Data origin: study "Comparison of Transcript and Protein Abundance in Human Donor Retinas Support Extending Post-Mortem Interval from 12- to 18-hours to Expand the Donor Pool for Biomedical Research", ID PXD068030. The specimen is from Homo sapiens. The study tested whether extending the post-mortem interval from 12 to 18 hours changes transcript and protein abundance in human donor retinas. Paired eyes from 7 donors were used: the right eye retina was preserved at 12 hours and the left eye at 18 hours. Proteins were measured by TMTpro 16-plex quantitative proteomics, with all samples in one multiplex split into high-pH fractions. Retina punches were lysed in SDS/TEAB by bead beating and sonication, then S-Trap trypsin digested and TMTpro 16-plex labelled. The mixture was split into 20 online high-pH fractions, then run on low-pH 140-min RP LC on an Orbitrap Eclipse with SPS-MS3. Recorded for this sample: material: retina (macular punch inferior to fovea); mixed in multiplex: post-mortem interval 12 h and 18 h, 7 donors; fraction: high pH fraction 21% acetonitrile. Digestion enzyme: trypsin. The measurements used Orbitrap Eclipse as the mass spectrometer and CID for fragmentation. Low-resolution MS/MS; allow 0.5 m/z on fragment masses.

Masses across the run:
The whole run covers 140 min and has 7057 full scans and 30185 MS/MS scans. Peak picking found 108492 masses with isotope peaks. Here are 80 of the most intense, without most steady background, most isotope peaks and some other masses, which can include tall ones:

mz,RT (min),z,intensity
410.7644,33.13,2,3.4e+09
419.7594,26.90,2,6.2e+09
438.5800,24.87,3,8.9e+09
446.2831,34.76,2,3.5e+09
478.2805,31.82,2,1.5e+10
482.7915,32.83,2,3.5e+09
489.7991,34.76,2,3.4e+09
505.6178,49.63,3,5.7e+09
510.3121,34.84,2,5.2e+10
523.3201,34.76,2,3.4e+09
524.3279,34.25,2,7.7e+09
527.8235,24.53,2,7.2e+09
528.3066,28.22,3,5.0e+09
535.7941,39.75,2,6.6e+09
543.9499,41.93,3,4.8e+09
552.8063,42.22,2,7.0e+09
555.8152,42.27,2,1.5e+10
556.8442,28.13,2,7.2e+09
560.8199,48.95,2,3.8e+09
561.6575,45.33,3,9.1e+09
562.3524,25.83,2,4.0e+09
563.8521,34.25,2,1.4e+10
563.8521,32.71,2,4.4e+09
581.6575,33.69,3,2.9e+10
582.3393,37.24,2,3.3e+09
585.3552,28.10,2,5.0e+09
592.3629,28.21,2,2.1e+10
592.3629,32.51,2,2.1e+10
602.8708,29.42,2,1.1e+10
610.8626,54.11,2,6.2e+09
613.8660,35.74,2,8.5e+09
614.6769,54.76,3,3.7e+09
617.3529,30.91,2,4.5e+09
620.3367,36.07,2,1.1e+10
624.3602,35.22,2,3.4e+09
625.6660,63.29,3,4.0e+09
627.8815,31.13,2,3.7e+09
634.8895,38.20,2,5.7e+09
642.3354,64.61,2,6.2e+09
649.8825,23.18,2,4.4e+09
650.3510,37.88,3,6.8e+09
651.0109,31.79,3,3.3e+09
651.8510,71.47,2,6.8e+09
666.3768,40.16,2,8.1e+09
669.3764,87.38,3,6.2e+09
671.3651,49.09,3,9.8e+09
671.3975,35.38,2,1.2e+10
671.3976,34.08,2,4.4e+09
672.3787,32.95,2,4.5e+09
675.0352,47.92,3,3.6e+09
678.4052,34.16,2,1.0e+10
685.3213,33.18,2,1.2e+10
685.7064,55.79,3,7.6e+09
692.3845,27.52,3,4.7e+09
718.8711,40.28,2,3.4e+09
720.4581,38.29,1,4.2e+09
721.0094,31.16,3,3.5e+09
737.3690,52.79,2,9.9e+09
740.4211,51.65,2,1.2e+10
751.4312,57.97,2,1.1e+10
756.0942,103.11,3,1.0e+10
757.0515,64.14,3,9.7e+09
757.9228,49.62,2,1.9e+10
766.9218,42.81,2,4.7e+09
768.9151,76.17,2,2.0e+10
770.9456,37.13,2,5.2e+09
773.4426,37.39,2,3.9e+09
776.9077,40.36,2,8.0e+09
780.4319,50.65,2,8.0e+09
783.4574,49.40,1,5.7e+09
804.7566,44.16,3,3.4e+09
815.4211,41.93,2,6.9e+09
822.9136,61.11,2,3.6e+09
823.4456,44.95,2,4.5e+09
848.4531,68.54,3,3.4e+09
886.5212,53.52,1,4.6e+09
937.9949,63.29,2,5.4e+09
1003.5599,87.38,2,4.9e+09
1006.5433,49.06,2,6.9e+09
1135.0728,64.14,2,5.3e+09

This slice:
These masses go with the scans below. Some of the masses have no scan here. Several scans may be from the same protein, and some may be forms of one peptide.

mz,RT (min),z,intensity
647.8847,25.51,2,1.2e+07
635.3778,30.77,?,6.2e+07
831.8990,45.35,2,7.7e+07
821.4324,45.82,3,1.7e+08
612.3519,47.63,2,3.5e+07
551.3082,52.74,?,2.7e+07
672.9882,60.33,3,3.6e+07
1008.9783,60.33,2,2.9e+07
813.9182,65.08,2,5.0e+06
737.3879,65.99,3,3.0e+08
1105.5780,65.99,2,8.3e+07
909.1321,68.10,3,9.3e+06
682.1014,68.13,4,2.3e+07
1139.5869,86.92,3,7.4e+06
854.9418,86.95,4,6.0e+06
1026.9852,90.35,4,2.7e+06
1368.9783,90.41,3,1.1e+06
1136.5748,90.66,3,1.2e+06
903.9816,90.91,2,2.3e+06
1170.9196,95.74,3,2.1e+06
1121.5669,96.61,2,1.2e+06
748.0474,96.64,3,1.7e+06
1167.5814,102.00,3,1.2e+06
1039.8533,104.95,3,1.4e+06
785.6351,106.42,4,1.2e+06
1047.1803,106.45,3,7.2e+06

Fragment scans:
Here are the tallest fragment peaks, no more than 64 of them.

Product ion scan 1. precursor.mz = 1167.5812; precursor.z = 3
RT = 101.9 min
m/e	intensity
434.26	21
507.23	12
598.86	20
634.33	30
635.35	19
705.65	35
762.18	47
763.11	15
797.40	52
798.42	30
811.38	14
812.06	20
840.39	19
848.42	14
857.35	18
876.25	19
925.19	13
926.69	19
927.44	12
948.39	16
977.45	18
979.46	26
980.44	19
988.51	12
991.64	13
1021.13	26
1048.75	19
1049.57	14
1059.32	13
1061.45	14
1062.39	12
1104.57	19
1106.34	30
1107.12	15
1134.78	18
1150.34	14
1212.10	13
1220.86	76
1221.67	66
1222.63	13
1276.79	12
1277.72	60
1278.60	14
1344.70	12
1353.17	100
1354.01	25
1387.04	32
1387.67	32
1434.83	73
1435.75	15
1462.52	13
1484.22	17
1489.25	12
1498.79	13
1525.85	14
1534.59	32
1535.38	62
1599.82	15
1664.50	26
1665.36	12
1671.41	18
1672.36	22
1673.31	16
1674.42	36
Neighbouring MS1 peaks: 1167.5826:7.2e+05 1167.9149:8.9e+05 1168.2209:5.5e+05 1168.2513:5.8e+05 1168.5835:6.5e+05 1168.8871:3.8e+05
Candidate: [+304.2071]-ETVYC[+47.9847]LNDDDETEVLK[+304.2071]EDIIQGFR
Posterior probability: 90%
Annotated peaks:
| m/z | ion |
|---|---|
| 1220.86 | y18^2 |
| 797.40 | b4 |
| 762.18 | y10^2 |
| 705.65 | y9^2 |
| 1534.59 | y23^2 |
| 1387.67 | b9-H2O |
| 634.33 | b3 |
| 1106.34 | y16^2 |
| 798.42 | b4 iso1 |
| 434.26 | b1 |
| 926.69 | y13^2 |
| 1048.75 | y15^2 |
| 876.25 | y12^2 or b12^2 |
| 977.45 | y8 |
| 948.39 | b5 |
| 1061.45 | b6 |
| 848.42 | y7 |
| 1062.39 | b6 iso1 |
| 507.23 | y4 |

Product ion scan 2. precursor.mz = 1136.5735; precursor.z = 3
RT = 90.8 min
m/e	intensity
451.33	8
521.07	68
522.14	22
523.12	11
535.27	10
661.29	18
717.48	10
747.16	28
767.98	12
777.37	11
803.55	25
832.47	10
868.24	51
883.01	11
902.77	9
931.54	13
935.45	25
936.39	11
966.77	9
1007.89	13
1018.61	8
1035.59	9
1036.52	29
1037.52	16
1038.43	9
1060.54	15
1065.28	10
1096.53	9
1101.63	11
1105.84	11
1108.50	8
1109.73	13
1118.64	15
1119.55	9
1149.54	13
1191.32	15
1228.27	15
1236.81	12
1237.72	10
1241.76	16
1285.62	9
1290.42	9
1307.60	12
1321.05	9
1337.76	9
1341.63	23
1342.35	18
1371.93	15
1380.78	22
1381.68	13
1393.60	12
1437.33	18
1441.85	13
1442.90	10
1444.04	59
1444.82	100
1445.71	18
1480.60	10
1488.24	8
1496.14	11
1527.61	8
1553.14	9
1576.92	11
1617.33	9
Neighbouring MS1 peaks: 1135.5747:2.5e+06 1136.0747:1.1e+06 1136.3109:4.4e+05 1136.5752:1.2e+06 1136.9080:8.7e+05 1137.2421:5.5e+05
Candidate: [+304.2071]-EGLLDVEK[+304.2071]LEC[+47.9847]EDELTGTEISC[+57.0215]LR
Posterior probability: 85%
Alternatives: none of these, 15%
Annotated peaks:
| m/z | ion |
|---|---|
| 868.24 | b10^2 |
| 1036.52 | y9 |
| 747.16 | b8^2 |
| 935.45 | y8 |
| 803.55 | b9^2 |
| 1380.78 | b19^2 |
| 1437.33 | b20^2 |
| 1037.52 | y9 iso1 |
| 1060.54 | b7 |
| 1228.27 | b16-H2O^2 |
| 1007.89 | b12^2 |
| 931.54 | b6 |
| 1149.54 | y10 |
| 1393.60 | y12 |
| 777.37 | y6 |
| 936.39 | y8 iso1 |
| 717.48 | b4 |
| 832.47 | b5 |
| 535.27 | y4 |
| 1480.60 | b21^2 |
| 1617.33 | b23^2 |

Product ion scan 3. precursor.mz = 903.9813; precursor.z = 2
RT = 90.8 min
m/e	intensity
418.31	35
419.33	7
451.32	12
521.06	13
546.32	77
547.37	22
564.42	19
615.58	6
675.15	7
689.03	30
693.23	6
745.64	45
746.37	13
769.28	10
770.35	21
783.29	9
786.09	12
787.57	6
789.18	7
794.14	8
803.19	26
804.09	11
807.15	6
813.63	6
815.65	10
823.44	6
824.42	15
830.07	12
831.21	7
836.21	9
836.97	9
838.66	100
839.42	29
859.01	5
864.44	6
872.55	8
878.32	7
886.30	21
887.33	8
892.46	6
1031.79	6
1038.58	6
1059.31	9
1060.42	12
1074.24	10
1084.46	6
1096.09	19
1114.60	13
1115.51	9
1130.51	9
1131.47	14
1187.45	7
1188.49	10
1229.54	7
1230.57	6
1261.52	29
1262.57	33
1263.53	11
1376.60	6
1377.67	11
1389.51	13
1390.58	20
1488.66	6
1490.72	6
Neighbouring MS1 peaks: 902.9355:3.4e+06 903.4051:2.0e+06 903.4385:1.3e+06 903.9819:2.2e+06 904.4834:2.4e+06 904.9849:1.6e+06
Candidate: [+304.2071]-IQPGSQQADFLDAL
Posterior probability: 99%
Annotated peaks:
| m/z | ion |
|---|---|
| 546.32 | b2 |
| 418.31 | b1 |
| 1261.52 | y12 |
| 547.37 | b2 iso1 |
| 770.35 | b5-NH3 |
| 1114.60 | b8 |
| 746.37 | y7-H2O |
| 1389.51 | y13 |
| 1115.51 | b8 iso1 |
| 1229.54 | b9 |
| 419.33 | b1 iso1 |
| 787.57 | b5 |
| 1376.60 | b10 |
| 892.46 | y8 |
| 693.23 | y6 |
| 1230.57 | b9 iso1 |

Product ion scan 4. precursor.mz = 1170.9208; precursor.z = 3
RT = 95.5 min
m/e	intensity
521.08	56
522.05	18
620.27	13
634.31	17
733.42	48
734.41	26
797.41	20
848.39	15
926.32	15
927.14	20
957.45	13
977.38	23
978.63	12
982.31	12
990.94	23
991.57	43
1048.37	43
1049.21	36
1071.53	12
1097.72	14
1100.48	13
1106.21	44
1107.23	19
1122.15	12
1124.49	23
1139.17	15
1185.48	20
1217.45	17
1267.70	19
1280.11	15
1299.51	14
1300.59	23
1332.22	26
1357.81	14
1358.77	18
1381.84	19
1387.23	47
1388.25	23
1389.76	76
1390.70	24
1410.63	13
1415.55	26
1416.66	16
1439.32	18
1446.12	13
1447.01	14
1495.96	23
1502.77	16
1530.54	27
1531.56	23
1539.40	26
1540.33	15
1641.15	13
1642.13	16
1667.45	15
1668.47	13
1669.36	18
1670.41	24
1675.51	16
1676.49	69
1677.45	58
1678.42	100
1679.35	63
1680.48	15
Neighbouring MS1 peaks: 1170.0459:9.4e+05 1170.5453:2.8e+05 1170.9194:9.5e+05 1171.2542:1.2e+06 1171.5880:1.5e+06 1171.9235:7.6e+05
Compared with scan 1, the neutral mass is about 10.02 Da heavier. Shared peaks include that scan's b3, b4, y7, y8, y13^2, y15^2 and y16^2. Moved by the same mass, divided by the ion's charge: scan 1's y23^2 to 1539.40.
Candidate: [+304.2071]-ETVYC[+57.0215]LN[+0.9840]DDDETEVLK[+304.2071]EDIIQGFR
Posterior probability: 90%
Annotated peaks:
| m/z | ion |
|---|---|
| 1389.76 | b18^2 |
| 733.42 | y6 |
| 1106.21 | y16^2 |
| 1048.37 | y15^2 |
| 1530.54 | b10 |
| 1332.22 | b17^2 |
| 1539.40 | y23^2 |
| 1415.55 | b9 |
| 734.41 | y6 iso1 |
| 1531.56 | b10 iso1 |
| 990.94 | y14^2 |
| 1300.59 | b8 |
| 977.38 | y8 |
| 797.41 | b4 |
| 1185.48 | b7 |
| 1267.70 | b16^2 |
| 1439.32 | y21^2 |
| 634.31 | b3 |
| 1502.77 | b20^2 |
| 1416.66 | b9 iso1 |
| 926.32 | y13^2 |
| 848.39 | y7 |
| 1357.81 | y20^2 |
| 1446.12 | b19^2 |
| 620.27 | y5 |
| 957.45 | b5 |

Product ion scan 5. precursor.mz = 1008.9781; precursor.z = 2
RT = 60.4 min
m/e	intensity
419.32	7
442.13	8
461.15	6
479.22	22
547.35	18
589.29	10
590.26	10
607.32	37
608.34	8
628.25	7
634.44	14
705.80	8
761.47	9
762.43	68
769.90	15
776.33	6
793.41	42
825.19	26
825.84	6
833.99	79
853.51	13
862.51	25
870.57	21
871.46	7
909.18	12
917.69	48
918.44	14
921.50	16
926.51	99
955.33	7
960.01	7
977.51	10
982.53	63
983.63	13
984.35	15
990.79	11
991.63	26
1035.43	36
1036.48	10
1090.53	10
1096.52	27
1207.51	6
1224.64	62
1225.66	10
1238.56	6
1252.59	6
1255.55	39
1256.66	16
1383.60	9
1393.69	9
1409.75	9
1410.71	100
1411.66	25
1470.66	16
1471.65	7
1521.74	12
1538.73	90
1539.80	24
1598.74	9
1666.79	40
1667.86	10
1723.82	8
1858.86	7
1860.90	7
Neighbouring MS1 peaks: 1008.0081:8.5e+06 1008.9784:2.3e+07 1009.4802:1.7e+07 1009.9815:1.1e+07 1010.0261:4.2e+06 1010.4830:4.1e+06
Candidate: [+304.2071]-NQSQGYNQWQQGQF
Posterior probability: 99%
Annotated peaks:
| m/z | ion |
|---|---|
| 1410.71 | b9 |
| 1538.73 | b10 |
| 762.43 | b4 |
| 982.53 | b6 |
| 1224.64 | b8 |
| 793.41 | y6 |
| 1666.79 | b11 |
| 1255.55 | y10 |
| 607.32 | y5 |
| 1035.43 | y8 |
| 1096.52 | b7 |
| 1411.66 | b9 iso1 |
| 1539.80 | b10 iso1 |
| 479.22 | y4 |
| 547.35 | b2 |
| 921.50 | y7 |
| 1256.66 | y10 iso1 |
| 1470.66 | y12 |
| 634.44 | b3 |
| 983.63 | b6 iso1 |
| 1521.74 | b10-NH3 |
| 1667.86 | b11 iso1 |
| 589.29 | y5-H2O |
| 1225.66 | b8 iso1 |
| 1036.48 | y8 iso1 |
| 1393.69 | b9-NH3 |
| 1598.74 | y13 |
| 1383.60 | y11 |
| 1723.82 | b12 |
| 608.34 | y5 iso1 |
| 419.32 | b1 |
| 1471.65 | y12 iso1 |
| 1238.56 | y10-NH3 |
| 776.33 | y6-NH3 |
| 461.15 | y4-H2O |
| 1207.51 | b8-NH3 |

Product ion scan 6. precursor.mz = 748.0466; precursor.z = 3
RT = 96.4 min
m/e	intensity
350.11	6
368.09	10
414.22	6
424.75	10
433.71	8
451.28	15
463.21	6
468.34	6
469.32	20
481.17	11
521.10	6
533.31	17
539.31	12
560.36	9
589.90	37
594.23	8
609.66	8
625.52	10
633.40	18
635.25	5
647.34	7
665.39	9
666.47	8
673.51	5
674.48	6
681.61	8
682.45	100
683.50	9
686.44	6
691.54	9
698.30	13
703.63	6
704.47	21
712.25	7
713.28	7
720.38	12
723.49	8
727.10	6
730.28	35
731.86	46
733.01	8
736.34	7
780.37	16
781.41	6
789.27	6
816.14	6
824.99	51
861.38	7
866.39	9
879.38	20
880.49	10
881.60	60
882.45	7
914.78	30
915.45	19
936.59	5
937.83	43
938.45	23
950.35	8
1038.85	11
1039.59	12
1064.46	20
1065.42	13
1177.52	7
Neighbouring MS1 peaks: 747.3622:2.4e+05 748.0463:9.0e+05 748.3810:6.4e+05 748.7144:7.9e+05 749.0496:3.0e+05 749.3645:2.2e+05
Candidate: [+304.2071]-YAPTEAQLNAVDALIDSM[+15.9949]
Posterior probability: 99%
Annotated peaks:
| m/z | ion |
|---|---|
| 682.45 | b10^2 |
| 881.60 | b14^2 |
| 824.99 | b13^2 |
| 731.86 | b11^2 |
| 937.83 | b15^2 |
| 589.90 | b8^2 |
| 879.38 | y8 |
| 1064.46 | y10 |
| 780.37 | y7 |
| 1065.42 | y10 iso1 |
| 539.31 | b2 |
| 481.17 | y4 |
| 880.49 | y8 iso1 |
| 368.09 | y3 |
| 665.39 | y6 |
| 866.39 | b5 |
| 433.71 | b5^2 |
| 950.35 | y9 |
| 594.23 | y5 |
| 1177.52 | y11 |
| 861.38 | y8-H2O |
| 463.21 | y4-H2O |
| 468.34 | b1 |
| 350.11 | y3-H2O |
| 781.41 | y7 iso1 |
| 673.51 | b10-H2O^2 |

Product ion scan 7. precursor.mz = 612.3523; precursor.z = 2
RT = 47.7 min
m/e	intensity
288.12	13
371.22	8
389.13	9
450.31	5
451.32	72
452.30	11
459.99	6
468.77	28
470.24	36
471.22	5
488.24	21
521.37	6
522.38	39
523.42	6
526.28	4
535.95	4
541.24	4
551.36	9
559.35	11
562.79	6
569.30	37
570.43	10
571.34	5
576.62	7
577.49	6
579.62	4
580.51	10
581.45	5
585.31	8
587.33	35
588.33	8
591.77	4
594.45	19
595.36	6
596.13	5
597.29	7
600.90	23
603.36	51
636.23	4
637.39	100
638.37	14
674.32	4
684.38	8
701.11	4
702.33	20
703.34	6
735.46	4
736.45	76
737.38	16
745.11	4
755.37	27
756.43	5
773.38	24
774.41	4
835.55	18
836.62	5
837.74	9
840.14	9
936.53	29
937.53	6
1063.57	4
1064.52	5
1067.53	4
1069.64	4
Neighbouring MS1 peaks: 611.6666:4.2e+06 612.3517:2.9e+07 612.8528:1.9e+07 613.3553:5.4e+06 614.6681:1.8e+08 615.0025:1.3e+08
Candidate: TWTVVDAK[+304.2071]
Posterior probability: 99%
Annotated peaks:
| m/z | ion |
|---|---|
| 637.39 | y3 |
| 736.45 | y4 |
| 451.32 | y1 |
| 603.36 | precursor-H2O^2 |
| 522.38 | y2 |
| 569.30 | b5-H2O |
| 470.24 | b4-H2O |
| 587.33 | b5 |
| 936.53 | y6 |
| 468.77 | y6^2 |
| 755.37 | b7-H2O |
| 773.38 | b7 |
| 488.24 | b4 |
| 702.33 | b6 |
| 835.55 | y5 |
| 737.38 | y4 iso1 |
| 638.37 | y3 iso1 |
| 288.12 | b2 |
| 452.30 | y1 iso1 |
| 559.35 | a5 |
| 570.43 | b5-H2O iso1 |
| 389.13 | b3 |
| 684.38 | b6-H2O |
| 371.22 | b3-H2O |
| 588.33 | b5 iso1 |
| 523.42 | y2 iso1 |
| 937.53 | y6 iso1 |
| 703.34 | b6 iso1 |
| 471.22 | b4-H2O iso1 |
| 756.43 | b7-H2O iso1 |
| 836.62 | y5 iso1 |
| 774.41 | b7 iso1 |
| 674.32 | a6 |

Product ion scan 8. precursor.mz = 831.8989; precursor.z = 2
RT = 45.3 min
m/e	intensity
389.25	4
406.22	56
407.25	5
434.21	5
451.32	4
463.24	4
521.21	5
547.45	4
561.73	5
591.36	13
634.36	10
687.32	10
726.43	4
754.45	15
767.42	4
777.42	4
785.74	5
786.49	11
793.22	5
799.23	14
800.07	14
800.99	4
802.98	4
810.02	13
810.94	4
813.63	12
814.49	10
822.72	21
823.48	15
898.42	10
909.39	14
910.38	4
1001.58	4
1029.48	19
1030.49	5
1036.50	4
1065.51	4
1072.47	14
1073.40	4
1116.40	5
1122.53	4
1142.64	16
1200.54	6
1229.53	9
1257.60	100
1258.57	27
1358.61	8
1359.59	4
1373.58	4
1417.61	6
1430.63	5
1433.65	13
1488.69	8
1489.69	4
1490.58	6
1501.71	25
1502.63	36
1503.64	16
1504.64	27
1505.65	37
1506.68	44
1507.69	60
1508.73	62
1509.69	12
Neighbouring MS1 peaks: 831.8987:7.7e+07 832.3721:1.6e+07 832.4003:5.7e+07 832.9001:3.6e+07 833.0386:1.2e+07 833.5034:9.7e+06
Candidate: [+304.2071]-TGQYSGMLDC[+57.0215]AR
Posterior probability: 99%
Annotated peaks:
| m/z | ion |
|---|---|
| 1257.60 | y11 or b9 |
| 406.22 | y3 |
| 822.72 | precursor-H2O^2 |
| 1029.48 | b7 |
| 1142.64 | b8 |
| 754.45 | b4 |
| 1072.47 | y9 |
| 909.39 | y8 |
| 591.36 | b3 |
| 898.42 | b6 |
| 634.36 | y5 |
| 1488.69 | b11 |
| 1200.54 | y10 |
| 1417.61 | b10 |
| 407.25 | y3 iso1 |
| 1030.49 | b7 iso1 |
| 521.21 | y4 |
| 1073.40 | y9 iso1 |
| 1001.58 | a7 |
| 463.24 | b2 |
| 726.43 | a4 |
| 389.25 | y3-NH3 |
| 1489.69 | b11 iso1 |
| 910.38 | y8 iso1 |

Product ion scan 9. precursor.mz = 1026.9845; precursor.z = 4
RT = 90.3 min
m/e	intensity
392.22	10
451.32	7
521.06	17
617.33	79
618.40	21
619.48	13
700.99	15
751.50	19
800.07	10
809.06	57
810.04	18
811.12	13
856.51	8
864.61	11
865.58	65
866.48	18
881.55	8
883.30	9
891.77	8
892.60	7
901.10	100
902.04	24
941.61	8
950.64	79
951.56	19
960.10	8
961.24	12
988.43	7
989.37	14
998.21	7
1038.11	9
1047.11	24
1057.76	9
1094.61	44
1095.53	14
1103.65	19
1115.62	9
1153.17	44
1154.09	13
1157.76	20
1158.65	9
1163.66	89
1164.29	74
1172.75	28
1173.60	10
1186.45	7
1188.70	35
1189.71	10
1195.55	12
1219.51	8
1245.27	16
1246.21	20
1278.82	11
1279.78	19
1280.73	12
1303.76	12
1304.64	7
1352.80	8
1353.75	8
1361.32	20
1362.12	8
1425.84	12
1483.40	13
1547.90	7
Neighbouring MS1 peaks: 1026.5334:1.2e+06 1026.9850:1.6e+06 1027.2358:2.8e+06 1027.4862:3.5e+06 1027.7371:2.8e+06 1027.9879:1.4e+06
Candidate: [+304.2071]-SPQPPAEEDEDDFDDTLVAIDTYNC[+57.0215]DLHFK[+304.2071]
Posterior probability: 99%
Annotated peaks:
| m/z | ion |
|---|---|
| 901.10 | y12^2 |
| 1163.66 | y27^3 or y17-H2O^2 |
| 617.33 | b3 |
| 950.64 | y13^2 |
| 865.58 | y11^2 |
| 809.06 | y10^2 |
| 1094.61 | b17-H2O^2 |
| 1153.17 | b18^2 |
| 1188.70 | b19^2 |
| 1172.75 | y17^2 |
| 1047.11 | b16^2 |
| 618.40 | b3 iso1 |
| 1246.21 | y18^2 |
| 1361.32 | y20^2 |
| 751.50 | y9^2 |
| 1103.65 | b17^2 |
| 1245.27 | b20^2 |
| 700.99 | y8^2 |
| 989.37 | y22^3 |
| 1483.40 | y22^2 |
| 1425.84 | y21^2 or b23-H2O^2 |
| 1303.76 | y19^2 |
| 864.61 | b6-H2O |
| 392.22 | b1 |
| 1038.11 | b16-H2O^2 |
| 1057.76 | y15^2 |
| 1219.51 | y7-H2O |
| 881.55 | b13^2 |
| 451.32 | y1 |
| 1547.90 | y23^2 |

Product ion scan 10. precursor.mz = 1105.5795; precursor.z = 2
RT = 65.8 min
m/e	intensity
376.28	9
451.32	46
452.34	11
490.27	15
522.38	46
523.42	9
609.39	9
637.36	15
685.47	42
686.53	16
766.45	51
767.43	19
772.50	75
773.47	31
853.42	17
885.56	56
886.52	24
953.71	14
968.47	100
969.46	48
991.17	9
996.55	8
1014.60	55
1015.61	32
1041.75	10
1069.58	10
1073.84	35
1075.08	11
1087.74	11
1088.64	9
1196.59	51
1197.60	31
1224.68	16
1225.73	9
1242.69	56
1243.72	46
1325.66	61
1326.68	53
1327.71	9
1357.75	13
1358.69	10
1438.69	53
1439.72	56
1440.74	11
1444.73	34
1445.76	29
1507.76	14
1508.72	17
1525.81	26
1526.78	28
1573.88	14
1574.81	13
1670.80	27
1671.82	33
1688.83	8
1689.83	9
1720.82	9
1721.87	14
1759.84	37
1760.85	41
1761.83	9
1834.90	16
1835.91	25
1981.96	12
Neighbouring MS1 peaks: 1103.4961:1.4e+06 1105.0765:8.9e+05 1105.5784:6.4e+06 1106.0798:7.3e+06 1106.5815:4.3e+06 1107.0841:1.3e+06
Candidate: [+304.2071]-ANFESDEVELSYAK[+304.2071]
Posterior probability: 99%
Annotated peaks:
| m/z | ion |
|---|---|
| 968.47 | b6 |
| 772.50 | y4 |
| 1325.66 | b9 |
| 1242.69 | y8 |
| 1439.72 | b10 iso1 |
| 885.56 | y5 |
| 1014.60 | y6 |
| 1326.68 | b9 iso1 |
| 1438.69 | b10 |
| 1196.59 | b8 |
| 766.45 | b4 |
| 969.46 | b6 iso1 |
| 451.32 | y1 |
| 522.38 | y2 |
| 1243.72 | y8 iso1 |
| 685.47 | y3 |
| 1760.85 | b13 iso1 |
| 1759.84 | b13 |
| 1444.73 | y10 |
| 1671.82 | b12-NH3 |
| 1015.61 | y6 iso1 |
| 773.47 | y4 iso1 |
| 1197.60 | b8 iso1 |
| 1445.76 | y10 iso1 |
| 1526.78 | b11 iso1 |
| 1670.80 | b12-H2O |
| 1525.81 | b11 |
| 886.52 | y5 iso1 |
| 767.43 | b4 iso1 |
| 853.42 | b5 |
| 1508.72 | b11-NH3 |
| 1224.68 | y8-H2O |
| 686.53 | y3 iso1 |
| 1834.90 | y13 |
| 637.36 | b3 |
| 490.27 | b2 |
| 1507.76 | b11-H2O |
| 1573.88 | y11 |
| 1357.75 | y9 |
| 1574.81 | y11 iso1 |
| 452.34 | y1 iso1 |
| 1069.58 | a7 |
| 1358.69 | y9 iso1 |
| 376.28 | b1 |
| 523.42 | y2 iso1 |
| 1689.83 | b12 iso1 |
| 609.39 | a3 |
| 1720.82 | y12 |
| 1688.83 | b12 |
| 996.55 | y6-H2O |

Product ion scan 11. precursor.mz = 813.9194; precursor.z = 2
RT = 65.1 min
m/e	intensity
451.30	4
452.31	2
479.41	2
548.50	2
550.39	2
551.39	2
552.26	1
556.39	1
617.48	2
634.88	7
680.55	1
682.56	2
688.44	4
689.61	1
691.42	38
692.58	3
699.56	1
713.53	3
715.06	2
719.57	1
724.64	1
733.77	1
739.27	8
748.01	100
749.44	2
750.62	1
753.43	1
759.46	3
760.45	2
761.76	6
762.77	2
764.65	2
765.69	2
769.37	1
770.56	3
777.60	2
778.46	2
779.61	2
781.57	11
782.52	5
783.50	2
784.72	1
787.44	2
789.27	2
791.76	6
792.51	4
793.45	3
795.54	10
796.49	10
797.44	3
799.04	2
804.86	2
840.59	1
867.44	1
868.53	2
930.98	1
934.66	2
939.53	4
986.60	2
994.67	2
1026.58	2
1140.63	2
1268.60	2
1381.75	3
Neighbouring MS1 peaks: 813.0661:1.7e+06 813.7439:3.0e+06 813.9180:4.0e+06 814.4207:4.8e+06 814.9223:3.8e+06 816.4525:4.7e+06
Candidate: [+304.2071]-ASFEEASNQLIN
Posterior probability: 90%
Annotated peaks:
| m/z | ion |
|---|---|
| 688.44 | y6 |
| 939.53 | b6 |
| 759.46 | y7 |
| 1381.75 | b10 |
| 868.53 | b5 |
| 1140.63 | b8 |
| 1268.60 | b9 |
| 1026.58 | b7 |
| 689.61 | y6 iso1 |

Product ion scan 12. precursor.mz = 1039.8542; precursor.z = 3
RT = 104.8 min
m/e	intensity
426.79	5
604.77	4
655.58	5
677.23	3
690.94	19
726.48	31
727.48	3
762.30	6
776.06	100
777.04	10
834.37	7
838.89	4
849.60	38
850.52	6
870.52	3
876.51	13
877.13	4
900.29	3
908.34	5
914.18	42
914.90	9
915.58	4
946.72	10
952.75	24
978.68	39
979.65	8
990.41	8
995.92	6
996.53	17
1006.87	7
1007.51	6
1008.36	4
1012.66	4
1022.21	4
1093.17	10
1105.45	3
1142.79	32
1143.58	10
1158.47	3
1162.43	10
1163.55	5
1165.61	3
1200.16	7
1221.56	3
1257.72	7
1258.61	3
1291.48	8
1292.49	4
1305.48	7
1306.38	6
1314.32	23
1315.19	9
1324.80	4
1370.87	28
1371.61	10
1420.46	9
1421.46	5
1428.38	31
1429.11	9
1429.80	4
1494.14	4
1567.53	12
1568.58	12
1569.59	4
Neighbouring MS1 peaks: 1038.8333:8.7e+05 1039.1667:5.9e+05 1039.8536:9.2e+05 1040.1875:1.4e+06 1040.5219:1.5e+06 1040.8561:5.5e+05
Candidate: [+304.2071]-DK[+304.2071]PSGDTAAVFEEGGDVDDLLDMI
Posterior probability: 99%
Annotated peaks:
| m/z | ion |
|---|---|
| 776.06 | b10^2 |
| 914.18 | b12^2 |
| 978.68 | b13^2 |
| 849.60 | b11^2 |
| 1142.79 | b17^2 |
| 726.48 | b9^2 |
| 1428.38 | b22^2 |
| 1370.87 | b21^2 |
| 1314.32 | b20^2 |
| 690.94 | b8^2 |
| 1567.53 | y14 |
| 1568.58 | y14 iso1 |
| 1162.43 | y11 |
| 1093.17 | b16^2 |
| 1420.46 | y13 |
| 1291.48 | y12 |
| 1006.87 | b14^2 |
| 1200.16 | b18^2 |
| 1257.72 | b19^2 |
| 1163.55 | y11 iso1 |
| 1421.46 | y13 iso1 |
| 426.79 | b2^2 |
| 604.77 | b6^2 |
| 1105.45 | y10 |

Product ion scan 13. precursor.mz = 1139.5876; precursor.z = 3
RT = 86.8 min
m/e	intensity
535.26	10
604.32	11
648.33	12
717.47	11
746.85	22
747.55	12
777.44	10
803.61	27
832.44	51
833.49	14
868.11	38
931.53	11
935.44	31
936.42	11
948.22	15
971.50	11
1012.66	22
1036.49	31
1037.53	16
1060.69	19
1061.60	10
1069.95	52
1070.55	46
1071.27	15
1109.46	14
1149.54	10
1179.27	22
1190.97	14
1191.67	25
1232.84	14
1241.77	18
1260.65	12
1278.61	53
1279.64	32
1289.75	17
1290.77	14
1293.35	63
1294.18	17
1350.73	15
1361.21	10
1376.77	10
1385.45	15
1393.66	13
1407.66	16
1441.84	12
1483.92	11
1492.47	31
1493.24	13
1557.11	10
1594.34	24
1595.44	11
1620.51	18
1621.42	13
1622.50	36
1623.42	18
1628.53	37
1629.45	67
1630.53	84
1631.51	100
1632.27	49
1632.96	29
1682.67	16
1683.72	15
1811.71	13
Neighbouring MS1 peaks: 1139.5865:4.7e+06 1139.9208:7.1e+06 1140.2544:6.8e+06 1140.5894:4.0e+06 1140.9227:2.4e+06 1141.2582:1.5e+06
Compared with scan 2, the neutral mass is about 9.04 Da heavier. Recurring here: scan 2's b9^2, b10^2, y4, y6, y8, y9, y10 and y12. Moved by the same mass, divided by the ion's charge: that scan's b12^2 to 1012.66, b19^2 to 1385.45, b20^2 to 1441.84.
Candidate: [+304.2071]-EGLLDVEK[+304.2071]LEC[+57.0215]EDELTGTEISC[+57.0215]LR
Posterior probability: 99%
Annotated peaks:
| m/z | ion |
|---|---|
| 1293.35 | y19^2 |
| 1278.61 | y11 |
| 1069.95 | b13^2 |
| 832.44 | b5 |
| 868.11 | b10^2 |
| 1279.64 | y11 iso1 |
| 935.44 | y8 |
| 1036.49 | y9 |
| 1492.47 | y23^2 |
| 803.61 | b9^2 |
| 1012.66 | b12^2 |
| 746.85 | b8^2 |
| 1179.27 | y17^2 |
| 1060.69 | b7 |
| 1241.77 | b16^2 |
| 1037.53 | y9 iso1 |
| 1682.67 | y14 |
| 1407.66 | y21^2 |
| 1683.72 | y14 iso1 |
| 1350.73 | y20^2 |
| 948.22 | b11^2 |
| 1385.45 | b19^2 |
| 833.49 | b5 iso1 |
| 1190.97 | b15^2 |
| 1232.84 | b16-H2O^2 |
| 1393.66 | y12 |
| 1811.71 | y15 |
| 1260.65 | y11-H2O |
| 648.33 | y5 |
| 1441.84 | b20^2 |
| 604.32 | b3 |
| 936.42 | y8 iso1 |
| 931.53 | b6 |
| 717.47 | b4 |
| 535.26 | y4 |
| 777.44 | y6 |
| 1149.54 | y10 |
| 1061.60 | b7 iso1 |

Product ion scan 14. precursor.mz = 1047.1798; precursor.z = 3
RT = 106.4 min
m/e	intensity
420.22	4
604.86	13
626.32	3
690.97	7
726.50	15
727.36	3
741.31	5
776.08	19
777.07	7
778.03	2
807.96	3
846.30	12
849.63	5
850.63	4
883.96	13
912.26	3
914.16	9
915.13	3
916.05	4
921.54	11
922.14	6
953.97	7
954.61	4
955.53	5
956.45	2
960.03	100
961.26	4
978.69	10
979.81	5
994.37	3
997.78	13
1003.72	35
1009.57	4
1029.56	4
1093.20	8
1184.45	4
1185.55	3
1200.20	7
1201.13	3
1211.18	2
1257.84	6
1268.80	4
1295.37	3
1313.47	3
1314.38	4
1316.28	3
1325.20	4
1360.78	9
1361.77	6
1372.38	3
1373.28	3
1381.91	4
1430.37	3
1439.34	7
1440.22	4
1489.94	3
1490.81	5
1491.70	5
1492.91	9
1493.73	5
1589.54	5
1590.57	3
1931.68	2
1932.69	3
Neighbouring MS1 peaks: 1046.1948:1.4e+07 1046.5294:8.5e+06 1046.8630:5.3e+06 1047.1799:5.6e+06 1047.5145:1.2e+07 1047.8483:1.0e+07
Against scan 12, the neutral mass is about 21.98 Da heavier. Recurring here: that scan's b10^2, b11^2, b12^2, b13^2, b16^2, b18^2, b19^2 and b20^2. Moved by the same mass, divided by the ion's charge: that scan's b22^2 to 1439.34, y11 to 1184.45, y12 to 1313.47, y14 to 1589.54.
Candidate: [+304.2071]-DK[+304.2071]PSGDTAAVFEEGGDVDDLLDMI + a sodium ion in place of a proton (+21.982 Da) (site open)
Posterior probability: 90%
Annotated peaks:
| m/z | ion |
|---|---|
| 960.03 | b22^3 |
| 1003.72 | b23^3 |
| 776.08 | b10^2 |
| 726.50 | b9^2 |
| 604.86 | b6^2 |
| 921.54 | a3 |
| 978.69 | b13^2 |
| 1360.78 | y23^2 |
| 914.16 | b12^2 |
| 1093.20 | b16^2 |
| 690.97 | b8^2 |
| 1439.34 | b22^2 |
| 1200.20 | b18^2 |
| 1257.84 | b19^2 |
| 741.31 | y6 |
| 955.53 | y8 |
| 849.63 | b11^2 |
| 1589.54 | y14 |
| 1184.45 | y11 |
| 420.22 | b1 |
| 1314.38 | b20^2 |
| 1590.57 | y14 iso1 |
| 626.32 | y5 |
| 1185.55 | y11 iso1 |
| 1932.69 | y18 iso1 |
| 1313.47 | y12 |
| 956.45 | y8 iso1 |
| 1931.68 | y18 |

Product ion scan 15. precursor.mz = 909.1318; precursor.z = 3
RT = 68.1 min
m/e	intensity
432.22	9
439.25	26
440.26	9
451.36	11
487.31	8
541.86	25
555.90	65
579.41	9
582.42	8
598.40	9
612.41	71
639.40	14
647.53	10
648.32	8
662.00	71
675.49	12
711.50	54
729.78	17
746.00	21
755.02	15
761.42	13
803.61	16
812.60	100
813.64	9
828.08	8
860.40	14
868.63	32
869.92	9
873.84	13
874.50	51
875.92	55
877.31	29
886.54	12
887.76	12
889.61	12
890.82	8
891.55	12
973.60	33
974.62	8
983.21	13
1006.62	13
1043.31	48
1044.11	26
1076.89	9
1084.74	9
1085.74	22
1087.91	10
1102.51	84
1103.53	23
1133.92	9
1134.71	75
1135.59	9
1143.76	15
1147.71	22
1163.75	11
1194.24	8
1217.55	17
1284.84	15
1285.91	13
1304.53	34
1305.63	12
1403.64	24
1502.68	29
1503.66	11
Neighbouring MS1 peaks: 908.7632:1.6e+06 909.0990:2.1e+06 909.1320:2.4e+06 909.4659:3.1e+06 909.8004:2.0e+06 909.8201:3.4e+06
Candidate: [+304.2071]-LQELNAHIVVSDPEDITDC[+57.0215]PR
Posterior probability: 99%
Annotated peaks:
| m/z | ion |
|---|---|
| 812.60 | b12^2 |
| 1102.51 | y9 |
| 662.00 | b9^2 |
| 612.41 | b8^2 |
| 555.90 | b7^2 |
| 711.50 | b10^2 |
| 1304.53 | y11 |
| 973.60 | b6 |
| 1502.68 | y13 |
| 1403.64 | y12 |
| 1103.53 | y9 iso1 |
| 1147.71 | b18^2 |
| 746.00 | b11-H2O^2 |
| 1217.55 | y10 |
| 803.61 | b12-H2O^2 |
| 755.02 | b11^2 |
| 983.21 | b15^2 |
| 761.42 | y6 |
| 1305.63 | y11 iso1 |
| 675.49 | b3 |
| 1503.66 | y13 iso1 |
| 647.53 | a3 |
| 432.22 | y3 |
| 974.62 | b6 iso1 |
| 648.32 | y5 |

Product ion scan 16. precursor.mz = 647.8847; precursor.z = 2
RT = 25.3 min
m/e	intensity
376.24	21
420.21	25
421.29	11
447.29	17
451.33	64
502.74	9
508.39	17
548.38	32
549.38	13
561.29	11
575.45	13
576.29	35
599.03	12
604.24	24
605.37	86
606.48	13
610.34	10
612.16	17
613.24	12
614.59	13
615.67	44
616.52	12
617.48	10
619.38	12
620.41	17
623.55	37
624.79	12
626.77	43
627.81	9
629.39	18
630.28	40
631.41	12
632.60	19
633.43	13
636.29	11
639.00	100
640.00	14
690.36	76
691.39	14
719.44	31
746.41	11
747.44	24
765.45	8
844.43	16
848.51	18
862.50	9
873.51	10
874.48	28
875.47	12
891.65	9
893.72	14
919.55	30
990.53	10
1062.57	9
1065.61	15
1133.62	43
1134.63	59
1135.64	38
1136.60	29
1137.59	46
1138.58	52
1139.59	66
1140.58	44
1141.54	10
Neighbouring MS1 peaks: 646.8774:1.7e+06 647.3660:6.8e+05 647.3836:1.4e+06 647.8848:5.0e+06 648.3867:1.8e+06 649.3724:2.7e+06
Candidate: [+304.2071]-AAENPGK[+304.2071]
Posterior probability: 99%
Annotated peaks:
| m/z | ion |
|---|---|
| 639.00 | precursor-H2O^2 |
| 605.37 | y3 |
| 690.36 | b4 |
| 451.33 | y1 |
| 576.29 | b3 |
| 548.38 | a3 |
| 719.44 | y4 |
| 919.55 | y6 |
| 376.24 | b1 |
| 848.51 | y5 |
| 447.29 | b2 |
| 508.39 | y2 |
| 844.43 | b6 |
| 691.39 | b4 iso1 |
| 606.48 | y3 iso1 |

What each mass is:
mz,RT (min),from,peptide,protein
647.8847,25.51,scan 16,[+304.2071]-AAENPGK[+304.2071],HNRNPU
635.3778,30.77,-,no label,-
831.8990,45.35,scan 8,[+304.2071]-TGQYSGMLDC[+57.0215]AR,SLC25A25
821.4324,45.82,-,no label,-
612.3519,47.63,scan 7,TWTVVDAK[+304.2071],XRCC5
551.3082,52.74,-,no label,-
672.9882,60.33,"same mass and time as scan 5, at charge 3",[+304.2071]-NQSQGYNQWQQGQF,HNRNPU
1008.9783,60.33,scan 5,[+304.2071]-NQSQGYNQWQQGQF,HNRNPU
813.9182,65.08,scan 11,[+304.2071]-ASFEEASNQLIN,XRCC5
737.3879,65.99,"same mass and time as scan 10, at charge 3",[+304.2071]-ANFESDEVELSYAK[+304.2071],HNRNPU
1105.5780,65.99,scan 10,[+304.2071]-ANFESDEVELSYAK[+304.2071],HNRNPU
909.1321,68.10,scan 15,[+304.2071]-LQELNAHIVVSDPEDITDC[+57.0215]PR,PKN2
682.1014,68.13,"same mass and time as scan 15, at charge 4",[+304.2071]-LQELNAHIVVSDPEDITDC[+57.0215]PR,PKN2
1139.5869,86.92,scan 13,[+304.2071]-EGLLDVEK[+304.2071]LEC[+57.0215]EDELTGTEISC[+57.0215]LR,GUCY1B1
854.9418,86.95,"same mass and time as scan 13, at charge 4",[+304.2071]-EGLLDVEK[+304.2071]LEC[+57.0215]EDELTGTEISC[+57.0215]LR,GUCY1B1
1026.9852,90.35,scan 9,[+304.2071]-SPQPPAEEDEDDFDDTLVAIDTYNC[+57.0215]DLHFK[+304.2071],HNRNPUL1
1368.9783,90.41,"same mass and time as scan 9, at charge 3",[+304.2071]-SPQPPAEEDEDDFDDTLVAIDTYNC[+57.0215]DLHFK[+304.2071],HNRNPUL1
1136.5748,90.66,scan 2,[+304.2071]-EGLLDVEK[+304.2071]LEC[+47.9847]EDELTGTEISC[+57.0215]LR,GUCY1B1
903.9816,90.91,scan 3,[+304.2071]-IQPGSQQADFLDAL,XRCC5
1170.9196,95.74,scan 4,[+304.2071]-ETVYC[+57.0215]LN[+0.9840]DDDETEVLK[+304.2071]EDIIQGFR,XRCC5
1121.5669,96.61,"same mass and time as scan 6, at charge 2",[+304.2071]-YAPTEAQLNAVDALIDSM[+15.9949],XRCC5
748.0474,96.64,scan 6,[+304.2071]-YAPTEAQLNAVDALIDSM[+15.9949],XRCC5
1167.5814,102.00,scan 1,[+304.2071]-ETVYC[+47.9847]LNDDDETEVLK[+304.2071]EDIIQGFR,XRCC5
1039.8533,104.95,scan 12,[+304.2071]-DK[+304.2071]PSGDTAAVFEEGGDVDDLLDMI,XRCC5
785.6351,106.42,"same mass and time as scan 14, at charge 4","[+304.2071]-DK[+304.2071]PSGDTAAVFEEGGDVDDLLDMI and a sodium ion in place of a proton (+21.982 Da), position not fixed by the fragments",XRCC5
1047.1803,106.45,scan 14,"[+304.2071]-DK[+304.2071]PSGDTAAVFEEGGDVDDLLDMI plus a sodium ion in place of a proton (+21.982 Da), site not determined",XRCC5

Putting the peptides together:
- Scans 1, 3, 4, 6, 7, 11, 12 and 14: 6 peptides of X-ray repair cross-complementing protein 5 (XRCC5, P13010). These scans cover residues 98-111, 275-282, 292-315, 444-461, 607-618 and 709-732 of its 732 residues.
- Scans 5, 10 and 16: 3 peptides of Heterogeneous nuclear ribonucleoprotein U (HNRNPU, Q00839). These scans cover residues 410-423, 518-524 and 797-810 of its 825 residues.